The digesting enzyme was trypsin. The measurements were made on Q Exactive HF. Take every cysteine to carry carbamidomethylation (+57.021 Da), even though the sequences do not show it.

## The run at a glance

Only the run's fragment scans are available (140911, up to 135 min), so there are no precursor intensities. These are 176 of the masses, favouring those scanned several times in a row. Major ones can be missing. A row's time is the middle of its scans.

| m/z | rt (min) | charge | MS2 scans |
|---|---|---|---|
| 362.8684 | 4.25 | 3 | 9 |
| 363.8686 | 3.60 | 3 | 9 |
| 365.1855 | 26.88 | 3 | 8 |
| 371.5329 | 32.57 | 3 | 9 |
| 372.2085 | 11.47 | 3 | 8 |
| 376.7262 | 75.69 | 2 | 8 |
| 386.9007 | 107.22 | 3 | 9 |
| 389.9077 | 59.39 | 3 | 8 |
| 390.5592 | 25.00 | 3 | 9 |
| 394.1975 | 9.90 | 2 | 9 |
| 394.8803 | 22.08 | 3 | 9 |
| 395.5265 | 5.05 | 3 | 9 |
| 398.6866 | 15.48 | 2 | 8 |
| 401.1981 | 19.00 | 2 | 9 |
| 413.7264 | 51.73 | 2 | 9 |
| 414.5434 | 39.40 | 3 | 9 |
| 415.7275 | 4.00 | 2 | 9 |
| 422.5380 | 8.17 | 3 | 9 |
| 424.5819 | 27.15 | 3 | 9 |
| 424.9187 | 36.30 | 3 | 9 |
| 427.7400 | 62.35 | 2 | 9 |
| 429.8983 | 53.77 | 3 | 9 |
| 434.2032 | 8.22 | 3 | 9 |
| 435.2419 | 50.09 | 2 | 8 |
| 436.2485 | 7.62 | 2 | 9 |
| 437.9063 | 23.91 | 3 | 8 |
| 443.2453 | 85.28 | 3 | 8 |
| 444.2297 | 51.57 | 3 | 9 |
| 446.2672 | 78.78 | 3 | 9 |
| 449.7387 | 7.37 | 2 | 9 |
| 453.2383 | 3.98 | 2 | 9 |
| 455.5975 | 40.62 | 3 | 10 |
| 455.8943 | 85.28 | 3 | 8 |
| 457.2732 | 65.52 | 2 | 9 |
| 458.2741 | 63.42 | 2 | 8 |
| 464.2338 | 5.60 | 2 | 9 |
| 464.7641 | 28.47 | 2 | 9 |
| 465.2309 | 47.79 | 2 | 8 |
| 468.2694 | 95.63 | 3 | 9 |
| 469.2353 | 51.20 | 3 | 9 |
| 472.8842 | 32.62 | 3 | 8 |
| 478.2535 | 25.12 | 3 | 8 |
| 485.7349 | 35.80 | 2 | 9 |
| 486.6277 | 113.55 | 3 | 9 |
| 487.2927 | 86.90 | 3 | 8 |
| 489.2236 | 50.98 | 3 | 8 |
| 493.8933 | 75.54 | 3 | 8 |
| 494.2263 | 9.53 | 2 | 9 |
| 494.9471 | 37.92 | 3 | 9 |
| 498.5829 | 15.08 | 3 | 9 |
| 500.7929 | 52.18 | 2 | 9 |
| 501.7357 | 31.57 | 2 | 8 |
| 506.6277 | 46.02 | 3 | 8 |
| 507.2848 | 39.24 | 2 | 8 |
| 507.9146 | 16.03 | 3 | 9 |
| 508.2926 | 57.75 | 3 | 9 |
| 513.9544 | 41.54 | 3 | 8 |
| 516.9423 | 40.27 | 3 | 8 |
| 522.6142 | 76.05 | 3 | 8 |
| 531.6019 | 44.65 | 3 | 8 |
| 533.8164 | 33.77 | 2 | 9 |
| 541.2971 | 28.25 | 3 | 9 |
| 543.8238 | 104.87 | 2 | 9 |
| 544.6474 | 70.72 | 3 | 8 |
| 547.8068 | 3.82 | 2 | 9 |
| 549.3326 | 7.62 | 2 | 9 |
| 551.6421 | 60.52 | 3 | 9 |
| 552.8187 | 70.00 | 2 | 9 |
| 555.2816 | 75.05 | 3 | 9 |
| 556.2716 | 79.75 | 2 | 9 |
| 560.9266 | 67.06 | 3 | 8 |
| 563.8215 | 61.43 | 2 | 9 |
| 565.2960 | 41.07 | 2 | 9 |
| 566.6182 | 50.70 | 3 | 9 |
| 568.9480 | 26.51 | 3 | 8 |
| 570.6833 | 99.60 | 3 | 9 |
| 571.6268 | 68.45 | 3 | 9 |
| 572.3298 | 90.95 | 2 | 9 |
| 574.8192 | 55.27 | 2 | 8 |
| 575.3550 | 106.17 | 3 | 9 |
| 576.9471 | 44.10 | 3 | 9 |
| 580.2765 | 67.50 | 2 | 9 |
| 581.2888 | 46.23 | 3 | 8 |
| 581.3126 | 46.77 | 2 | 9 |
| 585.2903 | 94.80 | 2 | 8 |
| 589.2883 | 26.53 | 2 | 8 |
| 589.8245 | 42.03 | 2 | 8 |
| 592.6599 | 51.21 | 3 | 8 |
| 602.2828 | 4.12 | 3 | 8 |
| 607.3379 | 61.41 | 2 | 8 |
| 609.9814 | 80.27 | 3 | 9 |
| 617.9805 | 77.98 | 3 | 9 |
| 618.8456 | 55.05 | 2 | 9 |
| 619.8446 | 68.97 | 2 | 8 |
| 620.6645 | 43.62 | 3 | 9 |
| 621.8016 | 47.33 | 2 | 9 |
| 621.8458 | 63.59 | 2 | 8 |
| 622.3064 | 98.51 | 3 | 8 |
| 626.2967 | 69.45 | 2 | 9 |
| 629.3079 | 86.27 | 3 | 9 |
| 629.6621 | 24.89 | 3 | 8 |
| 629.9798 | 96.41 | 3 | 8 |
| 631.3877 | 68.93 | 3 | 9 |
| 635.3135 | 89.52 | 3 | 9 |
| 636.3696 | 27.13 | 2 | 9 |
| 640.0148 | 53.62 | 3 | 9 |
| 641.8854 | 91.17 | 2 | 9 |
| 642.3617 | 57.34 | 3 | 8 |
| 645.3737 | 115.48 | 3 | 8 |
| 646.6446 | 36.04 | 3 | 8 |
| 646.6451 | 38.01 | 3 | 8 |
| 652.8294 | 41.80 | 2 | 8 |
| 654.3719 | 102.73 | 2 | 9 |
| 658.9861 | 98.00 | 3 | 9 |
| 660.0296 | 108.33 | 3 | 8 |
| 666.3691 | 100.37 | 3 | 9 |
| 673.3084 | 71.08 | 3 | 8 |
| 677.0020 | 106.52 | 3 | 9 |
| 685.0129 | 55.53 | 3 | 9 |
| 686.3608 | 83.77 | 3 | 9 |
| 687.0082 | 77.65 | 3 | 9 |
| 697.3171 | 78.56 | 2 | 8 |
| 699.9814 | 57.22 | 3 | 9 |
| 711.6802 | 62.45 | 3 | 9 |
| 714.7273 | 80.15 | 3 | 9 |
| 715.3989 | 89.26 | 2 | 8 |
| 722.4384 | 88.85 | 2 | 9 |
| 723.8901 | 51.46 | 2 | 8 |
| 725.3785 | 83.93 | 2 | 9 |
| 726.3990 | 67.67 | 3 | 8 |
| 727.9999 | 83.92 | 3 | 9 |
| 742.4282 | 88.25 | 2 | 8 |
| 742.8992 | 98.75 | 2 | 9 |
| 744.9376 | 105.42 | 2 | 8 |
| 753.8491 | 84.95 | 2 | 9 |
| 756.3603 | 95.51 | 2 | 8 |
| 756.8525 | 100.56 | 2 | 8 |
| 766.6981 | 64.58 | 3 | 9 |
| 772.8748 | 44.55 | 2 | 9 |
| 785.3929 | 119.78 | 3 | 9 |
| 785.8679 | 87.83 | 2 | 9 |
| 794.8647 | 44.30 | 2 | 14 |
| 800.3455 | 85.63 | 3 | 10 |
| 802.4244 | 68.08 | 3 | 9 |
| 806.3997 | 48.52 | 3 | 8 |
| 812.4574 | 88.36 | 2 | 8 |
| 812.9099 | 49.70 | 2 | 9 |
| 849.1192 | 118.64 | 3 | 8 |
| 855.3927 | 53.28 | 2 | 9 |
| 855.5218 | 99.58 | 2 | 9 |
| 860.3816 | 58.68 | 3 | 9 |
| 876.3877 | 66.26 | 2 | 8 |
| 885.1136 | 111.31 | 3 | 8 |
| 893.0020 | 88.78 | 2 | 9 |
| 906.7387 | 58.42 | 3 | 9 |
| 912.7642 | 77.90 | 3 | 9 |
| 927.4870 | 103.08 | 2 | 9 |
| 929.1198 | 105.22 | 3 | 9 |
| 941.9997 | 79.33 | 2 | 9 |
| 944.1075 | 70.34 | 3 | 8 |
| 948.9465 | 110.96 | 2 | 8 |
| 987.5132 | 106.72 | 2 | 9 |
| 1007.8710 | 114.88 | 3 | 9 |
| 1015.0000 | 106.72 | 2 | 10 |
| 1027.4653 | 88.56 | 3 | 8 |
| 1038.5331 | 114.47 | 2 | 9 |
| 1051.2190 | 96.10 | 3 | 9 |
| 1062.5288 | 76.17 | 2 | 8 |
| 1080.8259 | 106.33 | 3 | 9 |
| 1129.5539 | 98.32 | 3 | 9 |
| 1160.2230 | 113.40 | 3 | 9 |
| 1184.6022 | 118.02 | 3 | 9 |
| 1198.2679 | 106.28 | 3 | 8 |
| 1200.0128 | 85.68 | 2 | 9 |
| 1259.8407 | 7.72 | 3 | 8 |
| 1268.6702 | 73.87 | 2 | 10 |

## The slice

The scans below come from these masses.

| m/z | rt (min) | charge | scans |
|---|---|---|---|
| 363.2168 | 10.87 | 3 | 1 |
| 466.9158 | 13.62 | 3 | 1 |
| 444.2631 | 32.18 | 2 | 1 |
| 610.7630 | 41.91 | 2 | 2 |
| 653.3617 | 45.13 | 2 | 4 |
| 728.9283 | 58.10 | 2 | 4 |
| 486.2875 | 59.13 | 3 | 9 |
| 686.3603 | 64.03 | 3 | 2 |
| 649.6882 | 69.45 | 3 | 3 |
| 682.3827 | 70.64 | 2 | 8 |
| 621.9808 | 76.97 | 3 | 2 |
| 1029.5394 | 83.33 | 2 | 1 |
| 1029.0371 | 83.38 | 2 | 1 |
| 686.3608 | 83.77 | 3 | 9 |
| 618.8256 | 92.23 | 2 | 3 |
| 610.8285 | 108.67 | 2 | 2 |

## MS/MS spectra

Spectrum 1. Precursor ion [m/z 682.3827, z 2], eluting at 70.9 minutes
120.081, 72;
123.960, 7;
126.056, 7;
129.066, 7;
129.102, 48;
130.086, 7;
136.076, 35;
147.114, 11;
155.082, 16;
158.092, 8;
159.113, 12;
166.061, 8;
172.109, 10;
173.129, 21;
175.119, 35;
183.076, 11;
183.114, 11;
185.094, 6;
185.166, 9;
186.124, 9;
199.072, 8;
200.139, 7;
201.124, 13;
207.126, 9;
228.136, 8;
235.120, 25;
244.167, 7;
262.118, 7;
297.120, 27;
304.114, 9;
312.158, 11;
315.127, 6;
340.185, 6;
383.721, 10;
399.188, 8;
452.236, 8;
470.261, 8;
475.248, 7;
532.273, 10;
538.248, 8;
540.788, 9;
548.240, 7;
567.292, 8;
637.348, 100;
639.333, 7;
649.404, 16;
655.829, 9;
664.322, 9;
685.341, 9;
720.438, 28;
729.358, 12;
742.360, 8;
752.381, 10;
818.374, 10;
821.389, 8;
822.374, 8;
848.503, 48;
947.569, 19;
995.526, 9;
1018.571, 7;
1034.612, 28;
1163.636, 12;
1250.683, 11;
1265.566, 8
Leading candidate: LSESVQAYVLVR
Reliability: 99%
Close rivals: none close
Fragment assignments: y7 848.50 | immonium Y 136.08 | y1 175.12 | y9 1034.61 | y6 720.44 | a2 173.13 | y8 947.57 | y5 649.40 | b2 201.12 | y10 1163.64 | y11 1250.68 | b3-H2O 312.16 | b2-H2O 183.11 | int SES 304.11 | y1-NH3 158.09 | b4-H2O 399.19

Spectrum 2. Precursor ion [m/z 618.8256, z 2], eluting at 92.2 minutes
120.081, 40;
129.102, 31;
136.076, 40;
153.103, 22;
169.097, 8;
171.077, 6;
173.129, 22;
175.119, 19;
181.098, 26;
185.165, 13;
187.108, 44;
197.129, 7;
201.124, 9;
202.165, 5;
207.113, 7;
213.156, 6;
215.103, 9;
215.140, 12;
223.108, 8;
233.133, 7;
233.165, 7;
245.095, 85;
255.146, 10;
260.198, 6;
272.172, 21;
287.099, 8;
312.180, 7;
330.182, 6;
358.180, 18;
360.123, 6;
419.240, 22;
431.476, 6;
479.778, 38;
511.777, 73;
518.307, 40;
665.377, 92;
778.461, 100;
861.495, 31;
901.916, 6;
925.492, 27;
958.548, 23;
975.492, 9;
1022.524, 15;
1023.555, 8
Leading candidate: VDPM[+15.9949]IFVFPR
Reliability: 99%
Close rivals: none close
Fragment assignments: y6 778.46 | y5 665.38 | int PM[+15.9949] 245.10 | y8²⁺ 511.78 | a2 187.11 | y4 518.31 | immonium F 120.08 | y8-CH4SO²⁺ 479.78 | y7-CH4SO 861.50 | y7 925.49 | y8-CH4SO 958.55 | y3 419.24 | y2 272.17 | y1 175.12 | int PM[+15.9949]I 358.18 | y2-NH3 255.15 | b2 215.10 | int DPM[+15.9949] 360.12

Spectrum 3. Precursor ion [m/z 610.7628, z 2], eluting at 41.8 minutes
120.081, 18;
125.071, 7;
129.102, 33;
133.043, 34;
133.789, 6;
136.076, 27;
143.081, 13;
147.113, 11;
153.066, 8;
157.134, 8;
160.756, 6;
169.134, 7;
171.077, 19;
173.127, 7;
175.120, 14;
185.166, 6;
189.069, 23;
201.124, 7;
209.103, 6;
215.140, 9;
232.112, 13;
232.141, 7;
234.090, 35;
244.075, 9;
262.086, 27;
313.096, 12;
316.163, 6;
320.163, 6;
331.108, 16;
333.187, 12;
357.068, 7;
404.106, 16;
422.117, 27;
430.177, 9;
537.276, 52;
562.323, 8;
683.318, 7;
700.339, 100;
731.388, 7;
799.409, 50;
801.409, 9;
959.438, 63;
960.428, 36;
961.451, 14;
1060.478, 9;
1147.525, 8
Leading candidate: CTCVYGFTGR
Reliability: 99%
Close rivals: none close
Fragment assignments: y6 700.34 | y8 959.44 | y5 537.28 | y7 799.41 | a2 234.09 | a1 133.04 | immonium Y 136.08 | b2 262.09 | b3 422.12 | immonium F 120.08 | b3-H2O 404.11 | y1 175.12 | y3 333.19 | b2-H2O 244.08 | y9 1060.48 | y6-NH3 683.32 | y2 232.14 | y3-NH3 316.16

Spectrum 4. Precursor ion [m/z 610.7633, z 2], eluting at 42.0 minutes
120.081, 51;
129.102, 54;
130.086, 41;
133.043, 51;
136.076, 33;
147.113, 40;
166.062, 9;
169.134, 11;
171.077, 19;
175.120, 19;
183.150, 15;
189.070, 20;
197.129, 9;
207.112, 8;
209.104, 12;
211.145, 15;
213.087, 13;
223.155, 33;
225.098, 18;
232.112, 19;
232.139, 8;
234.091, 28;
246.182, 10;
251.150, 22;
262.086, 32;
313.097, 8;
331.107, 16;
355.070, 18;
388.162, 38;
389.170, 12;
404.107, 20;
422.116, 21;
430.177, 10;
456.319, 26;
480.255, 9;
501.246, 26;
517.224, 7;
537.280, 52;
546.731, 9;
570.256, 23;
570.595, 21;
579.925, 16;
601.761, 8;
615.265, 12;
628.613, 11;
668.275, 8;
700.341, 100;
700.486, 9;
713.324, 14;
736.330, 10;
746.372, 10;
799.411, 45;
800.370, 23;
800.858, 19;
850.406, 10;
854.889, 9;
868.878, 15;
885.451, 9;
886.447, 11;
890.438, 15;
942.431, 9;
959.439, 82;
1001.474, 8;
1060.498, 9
The same precursor as scan 3 and at about the same time. Shared peaks include scan 3's b3, y1, y2, y5, y6, y7, y8 and y9.
Leading candidate: CTCVYGFTGR
Reliability: 99%
Close rivals: none close
Fragment assignments: y6 700.34 | y8 959.44 | y5 537.28 | immonium F 120.08 | a1 133.04 | y7 799.41 | immonium Y 136.08 | b2 262.09 | a2 234.09 | b3 422.12 | b3-H2O 404.11 | y1 175.12 | y4 480.26 | y9 1060.50 | y2 232.14 | parent-H2O²⁺ 601.76

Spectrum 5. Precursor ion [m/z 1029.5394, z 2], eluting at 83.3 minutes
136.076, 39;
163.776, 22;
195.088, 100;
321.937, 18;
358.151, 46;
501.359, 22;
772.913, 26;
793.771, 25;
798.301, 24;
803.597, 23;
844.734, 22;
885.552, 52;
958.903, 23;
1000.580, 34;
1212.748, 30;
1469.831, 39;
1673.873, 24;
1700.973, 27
Leading candidate: GHYTEGAELVDGVLDVVRK selected as M+1
Reliability: 90%
Close rivals: none close
Fragment assignments: b2 195.09 | y8 885.55 | b3 358.15 | y14 1469.83 | immonium Y 136.08 | y9 1000.58

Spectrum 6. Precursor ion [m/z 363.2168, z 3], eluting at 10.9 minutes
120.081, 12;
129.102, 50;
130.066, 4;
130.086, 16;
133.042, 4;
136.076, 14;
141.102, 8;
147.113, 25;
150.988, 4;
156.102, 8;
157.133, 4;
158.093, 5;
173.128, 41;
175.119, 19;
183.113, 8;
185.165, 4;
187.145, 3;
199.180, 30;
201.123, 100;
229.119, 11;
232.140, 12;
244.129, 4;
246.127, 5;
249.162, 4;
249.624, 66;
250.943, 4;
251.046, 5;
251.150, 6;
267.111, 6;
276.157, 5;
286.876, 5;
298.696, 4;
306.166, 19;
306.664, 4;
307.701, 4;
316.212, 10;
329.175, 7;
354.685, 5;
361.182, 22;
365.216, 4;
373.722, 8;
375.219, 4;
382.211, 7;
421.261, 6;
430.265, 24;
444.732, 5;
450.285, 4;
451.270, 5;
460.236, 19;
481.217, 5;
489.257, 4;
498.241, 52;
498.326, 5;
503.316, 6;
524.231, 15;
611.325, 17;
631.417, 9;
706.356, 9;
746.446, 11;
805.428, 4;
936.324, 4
Leading candidate: DILDKKVEK
Reliability: 99%
Close rivals: none close
Fragment assignments: a2 201.12 | y1-H2O 129.10 | y1 147.11 | y7²⁺ 430.27 | y1-NH3 130.09 | b2 229.12 | y6 746.45 | y5²⁺ 316.21 | y5 631.42 | y6²⁺ 373.72 | y7-H2O²⁺ 421.26 | y4 503.32 | y2 276.16 | y2-NH3²⁺ 130.07 | y3 375.22 | y5-NH3²⁺ 307.70 | y6-NH3²⁺ 365.22

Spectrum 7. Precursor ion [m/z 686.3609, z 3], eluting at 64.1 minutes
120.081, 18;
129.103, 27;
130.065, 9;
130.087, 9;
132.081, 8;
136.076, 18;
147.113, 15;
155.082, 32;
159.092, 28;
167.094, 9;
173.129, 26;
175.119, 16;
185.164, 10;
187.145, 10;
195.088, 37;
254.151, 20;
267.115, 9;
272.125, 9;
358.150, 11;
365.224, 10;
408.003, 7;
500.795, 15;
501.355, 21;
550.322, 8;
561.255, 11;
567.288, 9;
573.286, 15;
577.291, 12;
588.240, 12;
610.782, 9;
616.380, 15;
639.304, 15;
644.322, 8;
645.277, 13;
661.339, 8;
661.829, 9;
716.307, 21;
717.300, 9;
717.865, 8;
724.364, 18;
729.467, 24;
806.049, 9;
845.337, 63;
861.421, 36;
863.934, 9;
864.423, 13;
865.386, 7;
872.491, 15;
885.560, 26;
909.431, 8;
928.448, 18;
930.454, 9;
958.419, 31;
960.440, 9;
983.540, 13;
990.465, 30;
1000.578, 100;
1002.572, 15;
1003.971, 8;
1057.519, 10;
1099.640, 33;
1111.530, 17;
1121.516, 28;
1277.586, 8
Leading candidate: GHYTEGAELVDGVLDVVRK
Reliability: 99%
Close rivals: none close
Fragment assignments: y9 1000.58 | b8 845.34 | b2 195.09 | y10 1099.64 | b9 958.42 | y1-H2O 129.10 | y8 885.56 | y6 729.47 | b7 716.31 | y4 501.36 | immonium Y 136.08 | y1 147.11 | y5 616.38 | y9²⁺ 500.80 | y9-NH3 983.54 | b5 588.24 | b3 358.15 | int VDG 272.13 | y1-NH3 130.09 | a2 167.09 | y10²⁺ 550.32

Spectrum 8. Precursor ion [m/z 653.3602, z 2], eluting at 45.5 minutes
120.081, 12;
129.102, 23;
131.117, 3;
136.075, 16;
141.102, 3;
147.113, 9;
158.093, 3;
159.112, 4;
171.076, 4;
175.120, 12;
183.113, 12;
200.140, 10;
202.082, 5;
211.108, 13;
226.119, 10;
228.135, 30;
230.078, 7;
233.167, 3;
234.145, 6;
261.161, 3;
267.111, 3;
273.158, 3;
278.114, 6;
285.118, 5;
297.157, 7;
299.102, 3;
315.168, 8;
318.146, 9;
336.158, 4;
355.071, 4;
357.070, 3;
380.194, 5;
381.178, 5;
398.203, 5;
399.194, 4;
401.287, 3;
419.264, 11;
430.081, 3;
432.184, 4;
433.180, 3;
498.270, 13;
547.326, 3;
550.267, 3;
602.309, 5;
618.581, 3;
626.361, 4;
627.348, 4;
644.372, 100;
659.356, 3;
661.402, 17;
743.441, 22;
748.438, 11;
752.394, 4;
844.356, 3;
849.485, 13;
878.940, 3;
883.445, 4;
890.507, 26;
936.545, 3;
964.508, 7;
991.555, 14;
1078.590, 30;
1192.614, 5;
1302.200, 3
Leading candidate: LNSTFVPQSGKK
Reliability: 99%
Close rivals: none close
Fragment assignments: y6 644.37 | b2 228.14 | y10 1078.59 | y8 890.51 | y1-H2O 129.10 | y7 743.44 | y9 991.56 | int PQSGK 498.27 | b2-NH3 211.11 | immonium F 120.08 | y4 419.26 | int PQ 226.12 | a2 200.14 | y1 147.11 | int STF-H2O 318.15 | b3 315.17 | b3-H2O 297.16 | int NS 202.08 | y11 1192.61 | b4-H2O 398.20 | y6-NH3 627.35 | y6-H2O 626.36 | int STF 336.16 | b4-NH3 399.19 | y5 547.33 | int SGK 273.16

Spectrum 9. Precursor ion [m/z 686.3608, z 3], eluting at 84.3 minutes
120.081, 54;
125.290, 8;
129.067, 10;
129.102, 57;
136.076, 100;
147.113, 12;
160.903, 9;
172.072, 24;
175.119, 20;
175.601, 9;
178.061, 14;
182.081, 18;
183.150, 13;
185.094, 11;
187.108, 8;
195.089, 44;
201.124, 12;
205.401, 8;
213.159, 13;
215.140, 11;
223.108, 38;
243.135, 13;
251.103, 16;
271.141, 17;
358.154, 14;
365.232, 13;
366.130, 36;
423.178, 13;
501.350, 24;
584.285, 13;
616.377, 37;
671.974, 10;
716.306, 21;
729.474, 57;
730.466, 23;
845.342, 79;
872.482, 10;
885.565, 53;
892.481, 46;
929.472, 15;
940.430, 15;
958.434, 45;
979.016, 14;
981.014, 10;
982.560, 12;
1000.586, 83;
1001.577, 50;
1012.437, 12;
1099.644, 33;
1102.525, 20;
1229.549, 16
Same precursor as scan 7, but 20 min later. Recurring here: that scan's b9, y1, y4, y5, y6, y8, y9 and y10.
Leading candidate: GHYTEGAELVDGVLDVVRK
Reliability: 99%
Close rivals: none close
Fragment assignments: immonium Y 136.08 | y9 1000.59 | b8 845.34 | y1-H2O 129.10 | y6 729.47 | y8 885.57 | b9 958.43 | b2 195.09 | y5 616.38 | y10 1099.64 | y4 501.35 | b7 716.31 | b12 1229.55 | b9-H2O 940.43 | b3 358.15 | y6²⁺ 365.23 | b8²⁺ 423.18 | int EL 243.14 | int LV 213.16 | y1 147.11 | y9-H2O 982.56 | int EL-CO 215.14 | int GA 129.07

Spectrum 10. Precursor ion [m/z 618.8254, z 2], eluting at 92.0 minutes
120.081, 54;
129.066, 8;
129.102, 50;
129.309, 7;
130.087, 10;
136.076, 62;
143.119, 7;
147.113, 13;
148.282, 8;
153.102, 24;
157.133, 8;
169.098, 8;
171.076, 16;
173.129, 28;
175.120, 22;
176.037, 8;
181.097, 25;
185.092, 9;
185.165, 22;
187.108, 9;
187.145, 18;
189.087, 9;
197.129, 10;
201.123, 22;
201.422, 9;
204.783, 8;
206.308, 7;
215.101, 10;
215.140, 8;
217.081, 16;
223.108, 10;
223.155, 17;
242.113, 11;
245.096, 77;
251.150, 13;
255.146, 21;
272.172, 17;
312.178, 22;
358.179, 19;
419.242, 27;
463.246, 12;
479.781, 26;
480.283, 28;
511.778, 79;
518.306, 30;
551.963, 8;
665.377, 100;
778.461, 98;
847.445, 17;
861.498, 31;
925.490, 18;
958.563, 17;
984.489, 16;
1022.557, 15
Same precursor as scan 2 and at about the same time. Shared peaks include that scan's y1, y2, y3, y4, y5, y6, y7 and y8²⁺.
Leading candidate: VDPM[+15.9949]IFVFPR
Reliability: 99%
Close rivals: none close
Fragment assignments: y5 665.38 | y6 778.46 | y8²⁺ 511.78 | int PM[+15.9949] 245.10 | immonium F 120.08 | y7-CH4SO 861.50 | y4 518.31 | y8-CH4SO²⁺ 13C 480.28 | y3 419.24 | y8-CH4SO²⁺ 479.78 | y1 175.12 | y2-NH3 255.15 | int PM[+15.9949]I 358.18 | y7 925.49 | y2 272.17 | y8 1022.56 | y7²⁺ 463.25 | b2 215.10 | a2 187.11

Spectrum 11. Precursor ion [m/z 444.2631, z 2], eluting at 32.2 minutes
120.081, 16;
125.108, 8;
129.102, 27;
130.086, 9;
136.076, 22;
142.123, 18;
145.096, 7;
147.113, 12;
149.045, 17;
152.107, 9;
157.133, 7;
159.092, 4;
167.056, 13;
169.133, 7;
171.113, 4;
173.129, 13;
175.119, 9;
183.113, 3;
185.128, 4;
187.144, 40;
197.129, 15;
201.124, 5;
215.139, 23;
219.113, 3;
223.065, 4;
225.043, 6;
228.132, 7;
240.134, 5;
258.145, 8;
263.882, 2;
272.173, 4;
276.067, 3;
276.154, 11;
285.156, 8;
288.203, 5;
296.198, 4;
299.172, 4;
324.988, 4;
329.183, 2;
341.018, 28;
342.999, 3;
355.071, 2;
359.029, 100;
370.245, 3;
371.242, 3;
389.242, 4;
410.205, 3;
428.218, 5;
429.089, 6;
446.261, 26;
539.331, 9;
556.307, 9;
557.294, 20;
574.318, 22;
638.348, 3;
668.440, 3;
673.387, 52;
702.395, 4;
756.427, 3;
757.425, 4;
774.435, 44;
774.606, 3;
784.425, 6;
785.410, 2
Leading candidate: ITVQGLEK
Reliability: 99%
Close rivals: none close
Fragment assignments: y6 673.39 | y7 774.44 | a2 187.14 | y1-H2O 129.10 | y4 446.26 | b2 215.14 | y5 574.32 | y5-NH3 557.29 | b2-H2O 197.13 | int TV-CO 173.13 | y1 147.11 | y2 276.15 | y5-H2O 556.31 | y1-NH3 130.09 | y2-H2O 258.15 | int VQG 285.16 | int VQ 228.13 | int TV 201.12 | int QGL 299.17 | y3 389.24 | b3-H2O 296.20 | int GL 171.11 | int TV-H2O 183.11 | y7-H2O 756.43 | int TVQ 329.18

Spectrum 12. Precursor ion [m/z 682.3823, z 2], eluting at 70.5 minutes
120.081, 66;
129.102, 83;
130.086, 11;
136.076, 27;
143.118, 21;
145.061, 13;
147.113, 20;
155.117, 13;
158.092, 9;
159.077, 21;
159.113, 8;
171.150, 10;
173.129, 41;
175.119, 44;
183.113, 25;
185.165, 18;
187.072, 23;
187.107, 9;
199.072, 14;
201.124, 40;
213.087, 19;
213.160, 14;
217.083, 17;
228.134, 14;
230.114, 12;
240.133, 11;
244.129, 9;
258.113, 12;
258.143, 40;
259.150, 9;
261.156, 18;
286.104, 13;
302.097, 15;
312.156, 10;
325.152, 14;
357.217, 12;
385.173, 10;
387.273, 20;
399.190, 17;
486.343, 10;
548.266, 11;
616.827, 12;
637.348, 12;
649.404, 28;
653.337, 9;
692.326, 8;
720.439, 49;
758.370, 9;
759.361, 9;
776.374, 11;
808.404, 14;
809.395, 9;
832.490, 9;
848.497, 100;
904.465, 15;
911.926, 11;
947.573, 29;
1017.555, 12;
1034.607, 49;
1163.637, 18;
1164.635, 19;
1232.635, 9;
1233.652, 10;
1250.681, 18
The same precursor as scan 1 and at about the same time. Recurring here: that scan's y1, y5, y6, y7, y8, y9, y10 and y11.
Leading candidate: LSESVQAYVLVR
Reliability: 99%
Close rivals: none close
Fragment assignments: y7 848.50 | y9 1034.61 | y6 720.44 | y1 175.12 | a2 173.13 | b2 201.12 | y8 947.57 | y5 649.40 | immonium Y 136.08 | b2-H2O 183.11 | y3 387.27 | y10 13C 1164.64 | int VL-CO 185.17 | y11 1250.68 | y10 1163.64 | int SE 217.08 | b4-H2O 399.19 | int VQ 228.13 | int VL 213.16 | int SE-H2O 199.07 | y9-NH3 1017.56 | y11-H2O²⁺ 616.83 | y4 486.34 | y11-NH3 1233.65 | b3-H2O 312.16 | int SV 187.11 | y1-NH3 158.09 | int SV-CO 159.11

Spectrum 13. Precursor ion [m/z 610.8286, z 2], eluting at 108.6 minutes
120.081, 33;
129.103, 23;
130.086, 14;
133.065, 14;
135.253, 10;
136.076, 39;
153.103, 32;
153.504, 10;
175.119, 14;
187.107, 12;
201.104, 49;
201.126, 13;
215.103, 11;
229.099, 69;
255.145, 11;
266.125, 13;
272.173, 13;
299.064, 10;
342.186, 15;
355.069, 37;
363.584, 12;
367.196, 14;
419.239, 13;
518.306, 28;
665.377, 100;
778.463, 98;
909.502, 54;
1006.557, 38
Relative to scan 10, this peptide measures about 15.99 Da lighter. Recurring here: that scan's b2, y1, y2, y3, y4, y5 and y6. Moved by the same mass: scan 10's y7 to 909.50, y8 to 1006.56.
Leading candidate: VDPMIFVFPR
Reliability: 99%
Close rivals: none close
Fragment assignments: y5 665.38 | y6 778.46 | int PM 229.10 | y7 909.50 | int PM-CO 201.10 | y8 1006.56 | immonium F 120.08 | y4 518.31 | int PMI 342.19 | y1 175.12 | y3 419.24 | y2 272.17 | a2 187.11 | b2 215.10 | y2-NH3 255.15

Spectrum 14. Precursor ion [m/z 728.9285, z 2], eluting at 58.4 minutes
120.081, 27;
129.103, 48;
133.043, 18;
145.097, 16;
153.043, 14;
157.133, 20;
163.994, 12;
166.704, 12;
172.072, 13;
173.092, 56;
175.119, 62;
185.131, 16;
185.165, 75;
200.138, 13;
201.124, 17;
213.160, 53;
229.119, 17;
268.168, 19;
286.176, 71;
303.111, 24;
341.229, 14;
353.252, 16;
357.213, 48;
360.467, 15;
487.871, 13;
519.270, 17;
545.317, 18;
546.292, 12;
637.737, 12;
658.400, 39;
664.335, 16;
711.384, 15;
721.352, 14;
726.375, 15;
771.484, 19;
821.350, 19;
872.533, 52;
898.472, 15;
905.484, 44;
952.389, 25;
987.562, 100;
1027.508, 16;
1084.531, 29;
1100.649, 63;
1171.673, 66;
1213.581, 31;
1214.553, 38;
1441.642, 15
Leading candidate: TALAIDTIINQKR
Reliability: 50%
Close rivals: TAIAIDTIINQKR (confidence 50%)
The I/L forms fit the peaks equally well.
Fragment assignments, taking the likeliest candidate: y8 987.56 | b3 286.18 | y10 1171.67 | y9 1100.65 | y1 175.12 | b2 173.09 | y7 872.53 | b4 357.21 | y5 658.40 | int AL-CO 157.13 | y6 771.48 | b3-H2O 268.17 | y4 545.32 | int ID-CO 201.12 | int ID 229.12 | int AL 185.13 | a2 145.10

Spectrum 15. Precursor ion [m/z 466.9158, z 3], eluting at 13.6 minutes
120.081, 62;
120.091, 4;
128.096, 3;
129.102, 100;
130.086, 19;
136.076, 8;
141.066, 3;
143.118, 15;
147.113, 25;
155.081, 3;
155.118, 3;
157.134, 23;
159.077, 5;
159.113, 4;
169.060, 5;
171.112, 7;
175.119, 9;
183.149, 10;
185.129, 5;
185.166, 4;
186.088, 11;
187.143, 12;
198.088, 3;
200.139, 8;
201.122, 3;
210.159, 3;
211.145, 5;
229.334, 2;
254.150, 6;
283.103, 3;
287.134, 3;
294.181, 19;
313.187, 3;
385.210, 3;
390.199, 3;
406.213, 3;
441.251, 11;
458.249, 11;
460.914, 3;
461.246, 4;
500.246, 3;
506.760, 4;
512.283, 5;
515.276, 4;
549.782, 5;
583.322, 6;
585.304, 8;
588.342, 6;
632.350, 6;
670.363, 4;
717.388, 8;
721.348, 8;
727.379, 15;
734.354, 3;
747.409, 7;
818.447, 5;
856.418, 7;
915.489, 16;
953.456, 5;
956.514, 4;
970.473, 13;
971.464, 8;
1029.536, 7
Leading candidate: ALGQNPTEADVKR
Reliability: 95%
Close rivals: none close
Fragment assignments: a2 157.13 | y8 915.49 | y8²⁺ 458.25 | y1 175.12 | y6 717.39 | y9 1029.54 | y5 588.34 | b2 185.13 | y7 818.45 | parent-NH3³⁺ 461.25 | y9²⁺ 515.28 | y9-NH3²⁺ 506.76 | parent-H2O³⁺ 460.91

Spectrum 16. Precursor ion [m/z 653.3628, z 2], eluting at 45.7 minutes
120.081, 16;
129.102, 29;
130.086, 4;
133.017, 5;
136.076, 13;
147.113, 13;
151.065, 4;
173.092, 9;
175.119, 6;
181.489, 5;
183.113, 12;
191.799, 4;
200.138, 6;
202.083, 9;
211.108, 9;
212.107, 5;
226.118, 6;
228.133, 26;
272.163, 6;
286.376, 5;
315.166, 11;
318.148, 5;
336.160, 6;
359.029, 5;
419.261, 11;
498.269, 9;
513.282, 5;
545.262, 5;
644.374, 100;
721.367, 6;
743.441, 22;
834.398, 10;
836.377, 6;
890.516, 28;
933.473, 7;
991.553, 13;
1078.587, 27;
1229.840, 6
Same precursor as scan 8 and at about the same time. The peaks in common include scan 8's b3, y1, y4, y6, y7, y8, y9 and y10.
Leading candidate: LNSTFVPQSGKK
Reliability: 99%
Close rivals: none close
Fragment assignments: y6 644.37 | y1-H2O 129.10 | y8 890.52 | y10 1078.59 | b2 228.13 | y7 743.44 | immonium F 120.08 | y1 147.11 | y9 991.55 | b3 315.17 | y4 419.26 | b2-NH3 211.11 | int PQSGK 498.27 | int NS 202.08 | int PQ 226.12 | a2 200.14 | b5-H2O 545.26 | y1-NH3 130.09

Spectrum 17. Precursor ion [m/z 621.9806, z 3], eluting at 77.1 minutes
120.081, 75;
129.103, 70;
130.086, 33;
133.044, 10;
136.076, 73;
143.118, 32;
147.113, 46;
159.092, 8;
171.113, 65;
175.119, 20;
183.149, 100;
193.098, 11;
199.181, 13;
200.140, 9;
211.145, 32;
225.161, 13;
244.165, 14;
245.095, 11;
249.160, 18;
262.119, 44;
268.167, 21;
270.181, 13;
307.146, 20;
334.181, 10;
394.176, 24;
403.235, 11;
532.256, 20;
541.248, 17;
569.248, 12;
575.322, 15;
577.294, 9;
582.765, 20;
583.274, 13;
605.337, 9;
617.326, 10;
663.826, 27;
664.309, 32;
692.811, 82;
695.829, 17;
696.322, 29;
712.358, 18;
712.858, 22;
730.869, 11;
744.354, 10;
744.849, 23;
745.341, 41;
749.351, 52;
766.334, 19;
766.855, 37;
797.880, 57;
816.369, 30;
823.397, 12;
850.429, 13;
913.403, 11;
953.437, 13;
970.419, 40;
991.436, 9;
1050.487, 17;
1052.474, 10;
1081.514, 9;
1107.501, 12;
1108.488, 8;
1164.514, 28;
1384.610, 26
Leading candidate: no confident match

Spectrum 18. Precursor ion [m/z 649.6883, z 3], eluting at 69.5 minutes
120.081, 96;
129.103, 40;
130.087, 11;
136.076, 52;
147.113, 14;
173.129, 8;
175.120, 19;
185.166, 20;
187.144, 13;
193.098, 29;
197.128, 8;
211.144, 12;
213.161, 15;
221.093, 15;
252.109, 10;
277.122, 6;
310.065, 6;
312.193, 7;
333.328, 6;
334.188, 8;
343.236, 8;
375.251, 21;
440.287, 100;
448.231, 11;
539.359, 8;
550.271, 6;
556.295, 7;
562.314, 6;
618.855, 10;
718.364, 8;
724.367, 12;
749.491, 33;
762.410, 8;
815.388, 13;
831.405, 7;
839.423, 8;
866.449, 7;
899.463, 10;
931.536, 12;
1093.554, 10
Leading candidate: no reliable match

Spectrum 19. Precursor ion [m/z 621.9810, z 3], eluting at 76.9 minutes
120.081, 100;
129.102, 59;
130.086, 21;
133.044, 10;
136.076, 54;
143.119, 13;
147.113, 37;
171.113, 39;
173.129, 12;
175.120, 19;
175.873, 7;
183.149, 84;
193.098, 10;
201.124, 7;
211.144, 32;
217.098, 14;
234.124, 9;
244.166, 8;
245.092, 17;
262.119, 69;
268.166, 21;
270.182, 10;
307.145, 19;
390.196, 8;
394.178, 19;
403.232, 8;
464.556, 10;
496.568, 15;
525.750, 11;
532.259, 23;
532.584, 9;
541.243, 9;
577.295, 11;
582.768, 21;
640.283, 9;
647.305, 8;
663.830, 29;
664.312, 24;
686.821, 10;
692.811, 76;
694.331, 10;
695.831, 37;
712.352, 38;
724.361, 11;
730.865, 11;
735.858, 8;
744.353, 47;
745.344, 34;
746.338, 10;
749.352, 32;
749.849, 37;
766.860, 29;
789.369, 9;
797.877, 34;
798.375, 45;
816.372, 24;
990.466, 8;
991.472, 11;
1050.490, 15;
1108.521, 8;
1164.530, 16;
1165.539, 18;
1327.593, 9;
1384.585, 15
Leading candidate: none found

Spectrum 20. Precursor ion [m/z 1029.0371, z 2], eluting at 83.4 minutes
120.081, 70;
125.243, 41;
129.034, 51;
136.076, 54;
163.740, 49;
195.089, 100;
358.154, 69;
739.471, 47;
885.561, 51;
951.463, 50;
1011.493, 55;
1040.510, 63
The same neutral mass as scan 9, in a different charge state. Recurring here: that scan's b2, b3 and y8.
Leading candidate: GHYTEGAELVDGVLDVVRK
Reliability: 60%
Close rivals: none close
Fragment assignments: b2 195.09 | b3 358.15 | immonium Y 136.08 | y8 885.56

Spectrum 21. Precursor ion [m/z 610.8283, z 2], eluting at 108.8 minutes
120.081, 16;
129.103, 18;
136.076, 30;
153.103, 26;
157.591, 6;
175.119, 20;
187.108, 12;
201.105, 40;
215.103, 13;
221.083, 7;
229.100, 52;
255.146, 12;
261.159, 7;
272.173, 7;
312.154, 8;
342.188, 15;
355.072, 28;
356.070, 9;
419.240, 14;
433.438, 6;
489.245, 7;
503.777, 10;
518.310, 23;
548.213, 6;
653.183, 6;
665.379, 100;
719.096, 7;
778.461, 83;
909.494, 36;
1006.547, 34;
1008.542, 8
The same precursor as scan 13 and at about the same time. The peaks in common include scan 13's y1, y2, y3, y4, y5, y6, y7 and y8.
Leading candidate: VDPMIFVFPR
Reliability: 99%
Close rivals: none close
Fragment assignments: y5 665.38 | y6 778.46 | int PM 229.10 | int PM-CO 201.11 | y7 909.49 | y8 1006.55 | y4 518.31 | y1 175.12 | immonium F 120.08 | y3 419.24 | b2 215.10 | a2 187.11 | y2-NH3 255.15 | y8²⁺ 503.78 | b3 312.15 | int IF 261.16 | y2 272.17

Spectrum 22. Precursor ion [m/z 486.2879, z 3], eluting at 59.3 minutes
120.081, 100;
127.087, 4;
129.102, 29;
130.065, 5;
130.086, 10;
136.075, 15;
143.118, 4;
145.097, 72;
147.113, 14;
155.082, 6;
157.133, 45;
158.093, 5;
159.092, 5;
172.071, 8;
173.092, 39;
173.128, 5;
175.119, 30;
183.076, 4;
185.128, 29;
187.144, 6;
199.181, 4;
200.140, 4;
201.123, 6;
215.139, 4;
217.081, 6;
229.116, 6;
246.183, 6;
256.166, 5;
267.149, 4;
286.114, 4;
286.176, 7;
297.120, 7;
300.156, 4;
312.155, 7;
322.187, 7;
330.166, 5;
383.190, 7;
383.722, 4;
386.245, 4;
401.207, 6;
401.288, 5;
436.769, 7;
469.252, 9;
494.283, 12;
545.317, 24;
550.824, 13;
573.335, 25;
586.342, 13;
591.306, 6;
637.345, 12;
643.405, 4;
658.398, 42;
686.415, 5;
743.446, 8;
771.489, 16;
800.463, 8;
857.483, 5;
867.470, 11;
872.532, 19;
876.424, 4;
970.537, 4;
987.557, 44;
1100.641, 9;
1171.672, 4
Leading candidate: TALAIDTIINQKR
Reliability: 50%
Close rivals: TAIAIDTIINQKR (confidence 50%)
The I/L forms fit the peaks equally well.
Fragment assignments, taking the likeliest candidate: a2 145.10 | int AL-CO 157.13 | y8 987.56 | y5 658.40 | b2 173.09 | y1 175.12 | int AL 185.13 | y4 545.32 | y7 872.53 | y6 771.49 | y9²⁺ 550.82 | y10²⁺ 586.34 | y8²⁺ 494.28 | y9 1100.64 | b3 286.18 | y7²⁺ 436.77 | int IDT-H2O 312.16 | int DT 217.08 | int ID-CO 201.12 | int ID 229.12 | int TI-CO 187.14 | b2-H2O 155.08 | int IDT 330.17 | y1-NH3 158.09 | int ALA 256.17 | int AID 300.16 | y10 1171.67 | int TI 215.14 | y8-NH3 970.54 | y6²⁺ 386.25

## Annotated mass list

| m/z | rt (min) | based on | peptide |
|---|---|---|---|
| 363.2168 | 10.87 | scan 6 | DILDKKVEK |
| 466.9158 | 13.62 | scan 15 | ALGQNPTEADVKR |
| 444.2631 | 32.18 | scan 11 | ITVQGLEK |
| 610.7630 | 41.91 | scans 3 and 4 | CTCVYGFTGR |
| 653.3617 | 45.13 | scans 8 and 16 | LNSTFVPQSGKK |
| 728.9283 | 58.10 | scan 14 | TALAIDTIINQKR (I or L uncertain) |
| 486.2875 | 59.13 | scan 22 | TALAIDTIINQKR (I or L uncertain) |
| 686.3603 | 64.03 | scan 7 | GHYTEGAELVDGVLDVVRK |
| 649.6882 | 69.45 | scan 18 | unlabelled |
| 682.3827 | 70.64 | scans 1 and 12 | LSESVQAYVLVR |
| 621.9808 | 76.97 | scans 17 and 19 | unlabelled |
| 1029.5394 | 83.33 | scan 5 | GHYTEGAELVDGVLDVVRK selected as M+1 |
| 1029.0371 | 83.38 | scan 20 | GHYTEGAELVDGVLDVVRK (uncertain) |
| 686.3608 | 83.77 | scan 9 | GHYTEGAELVDGVLDVVRK |
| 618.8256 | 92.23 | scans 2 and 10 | VDPM[+15.9949]IFVFPR |
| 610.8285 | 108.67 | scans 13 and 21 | VDPMIFVFPR |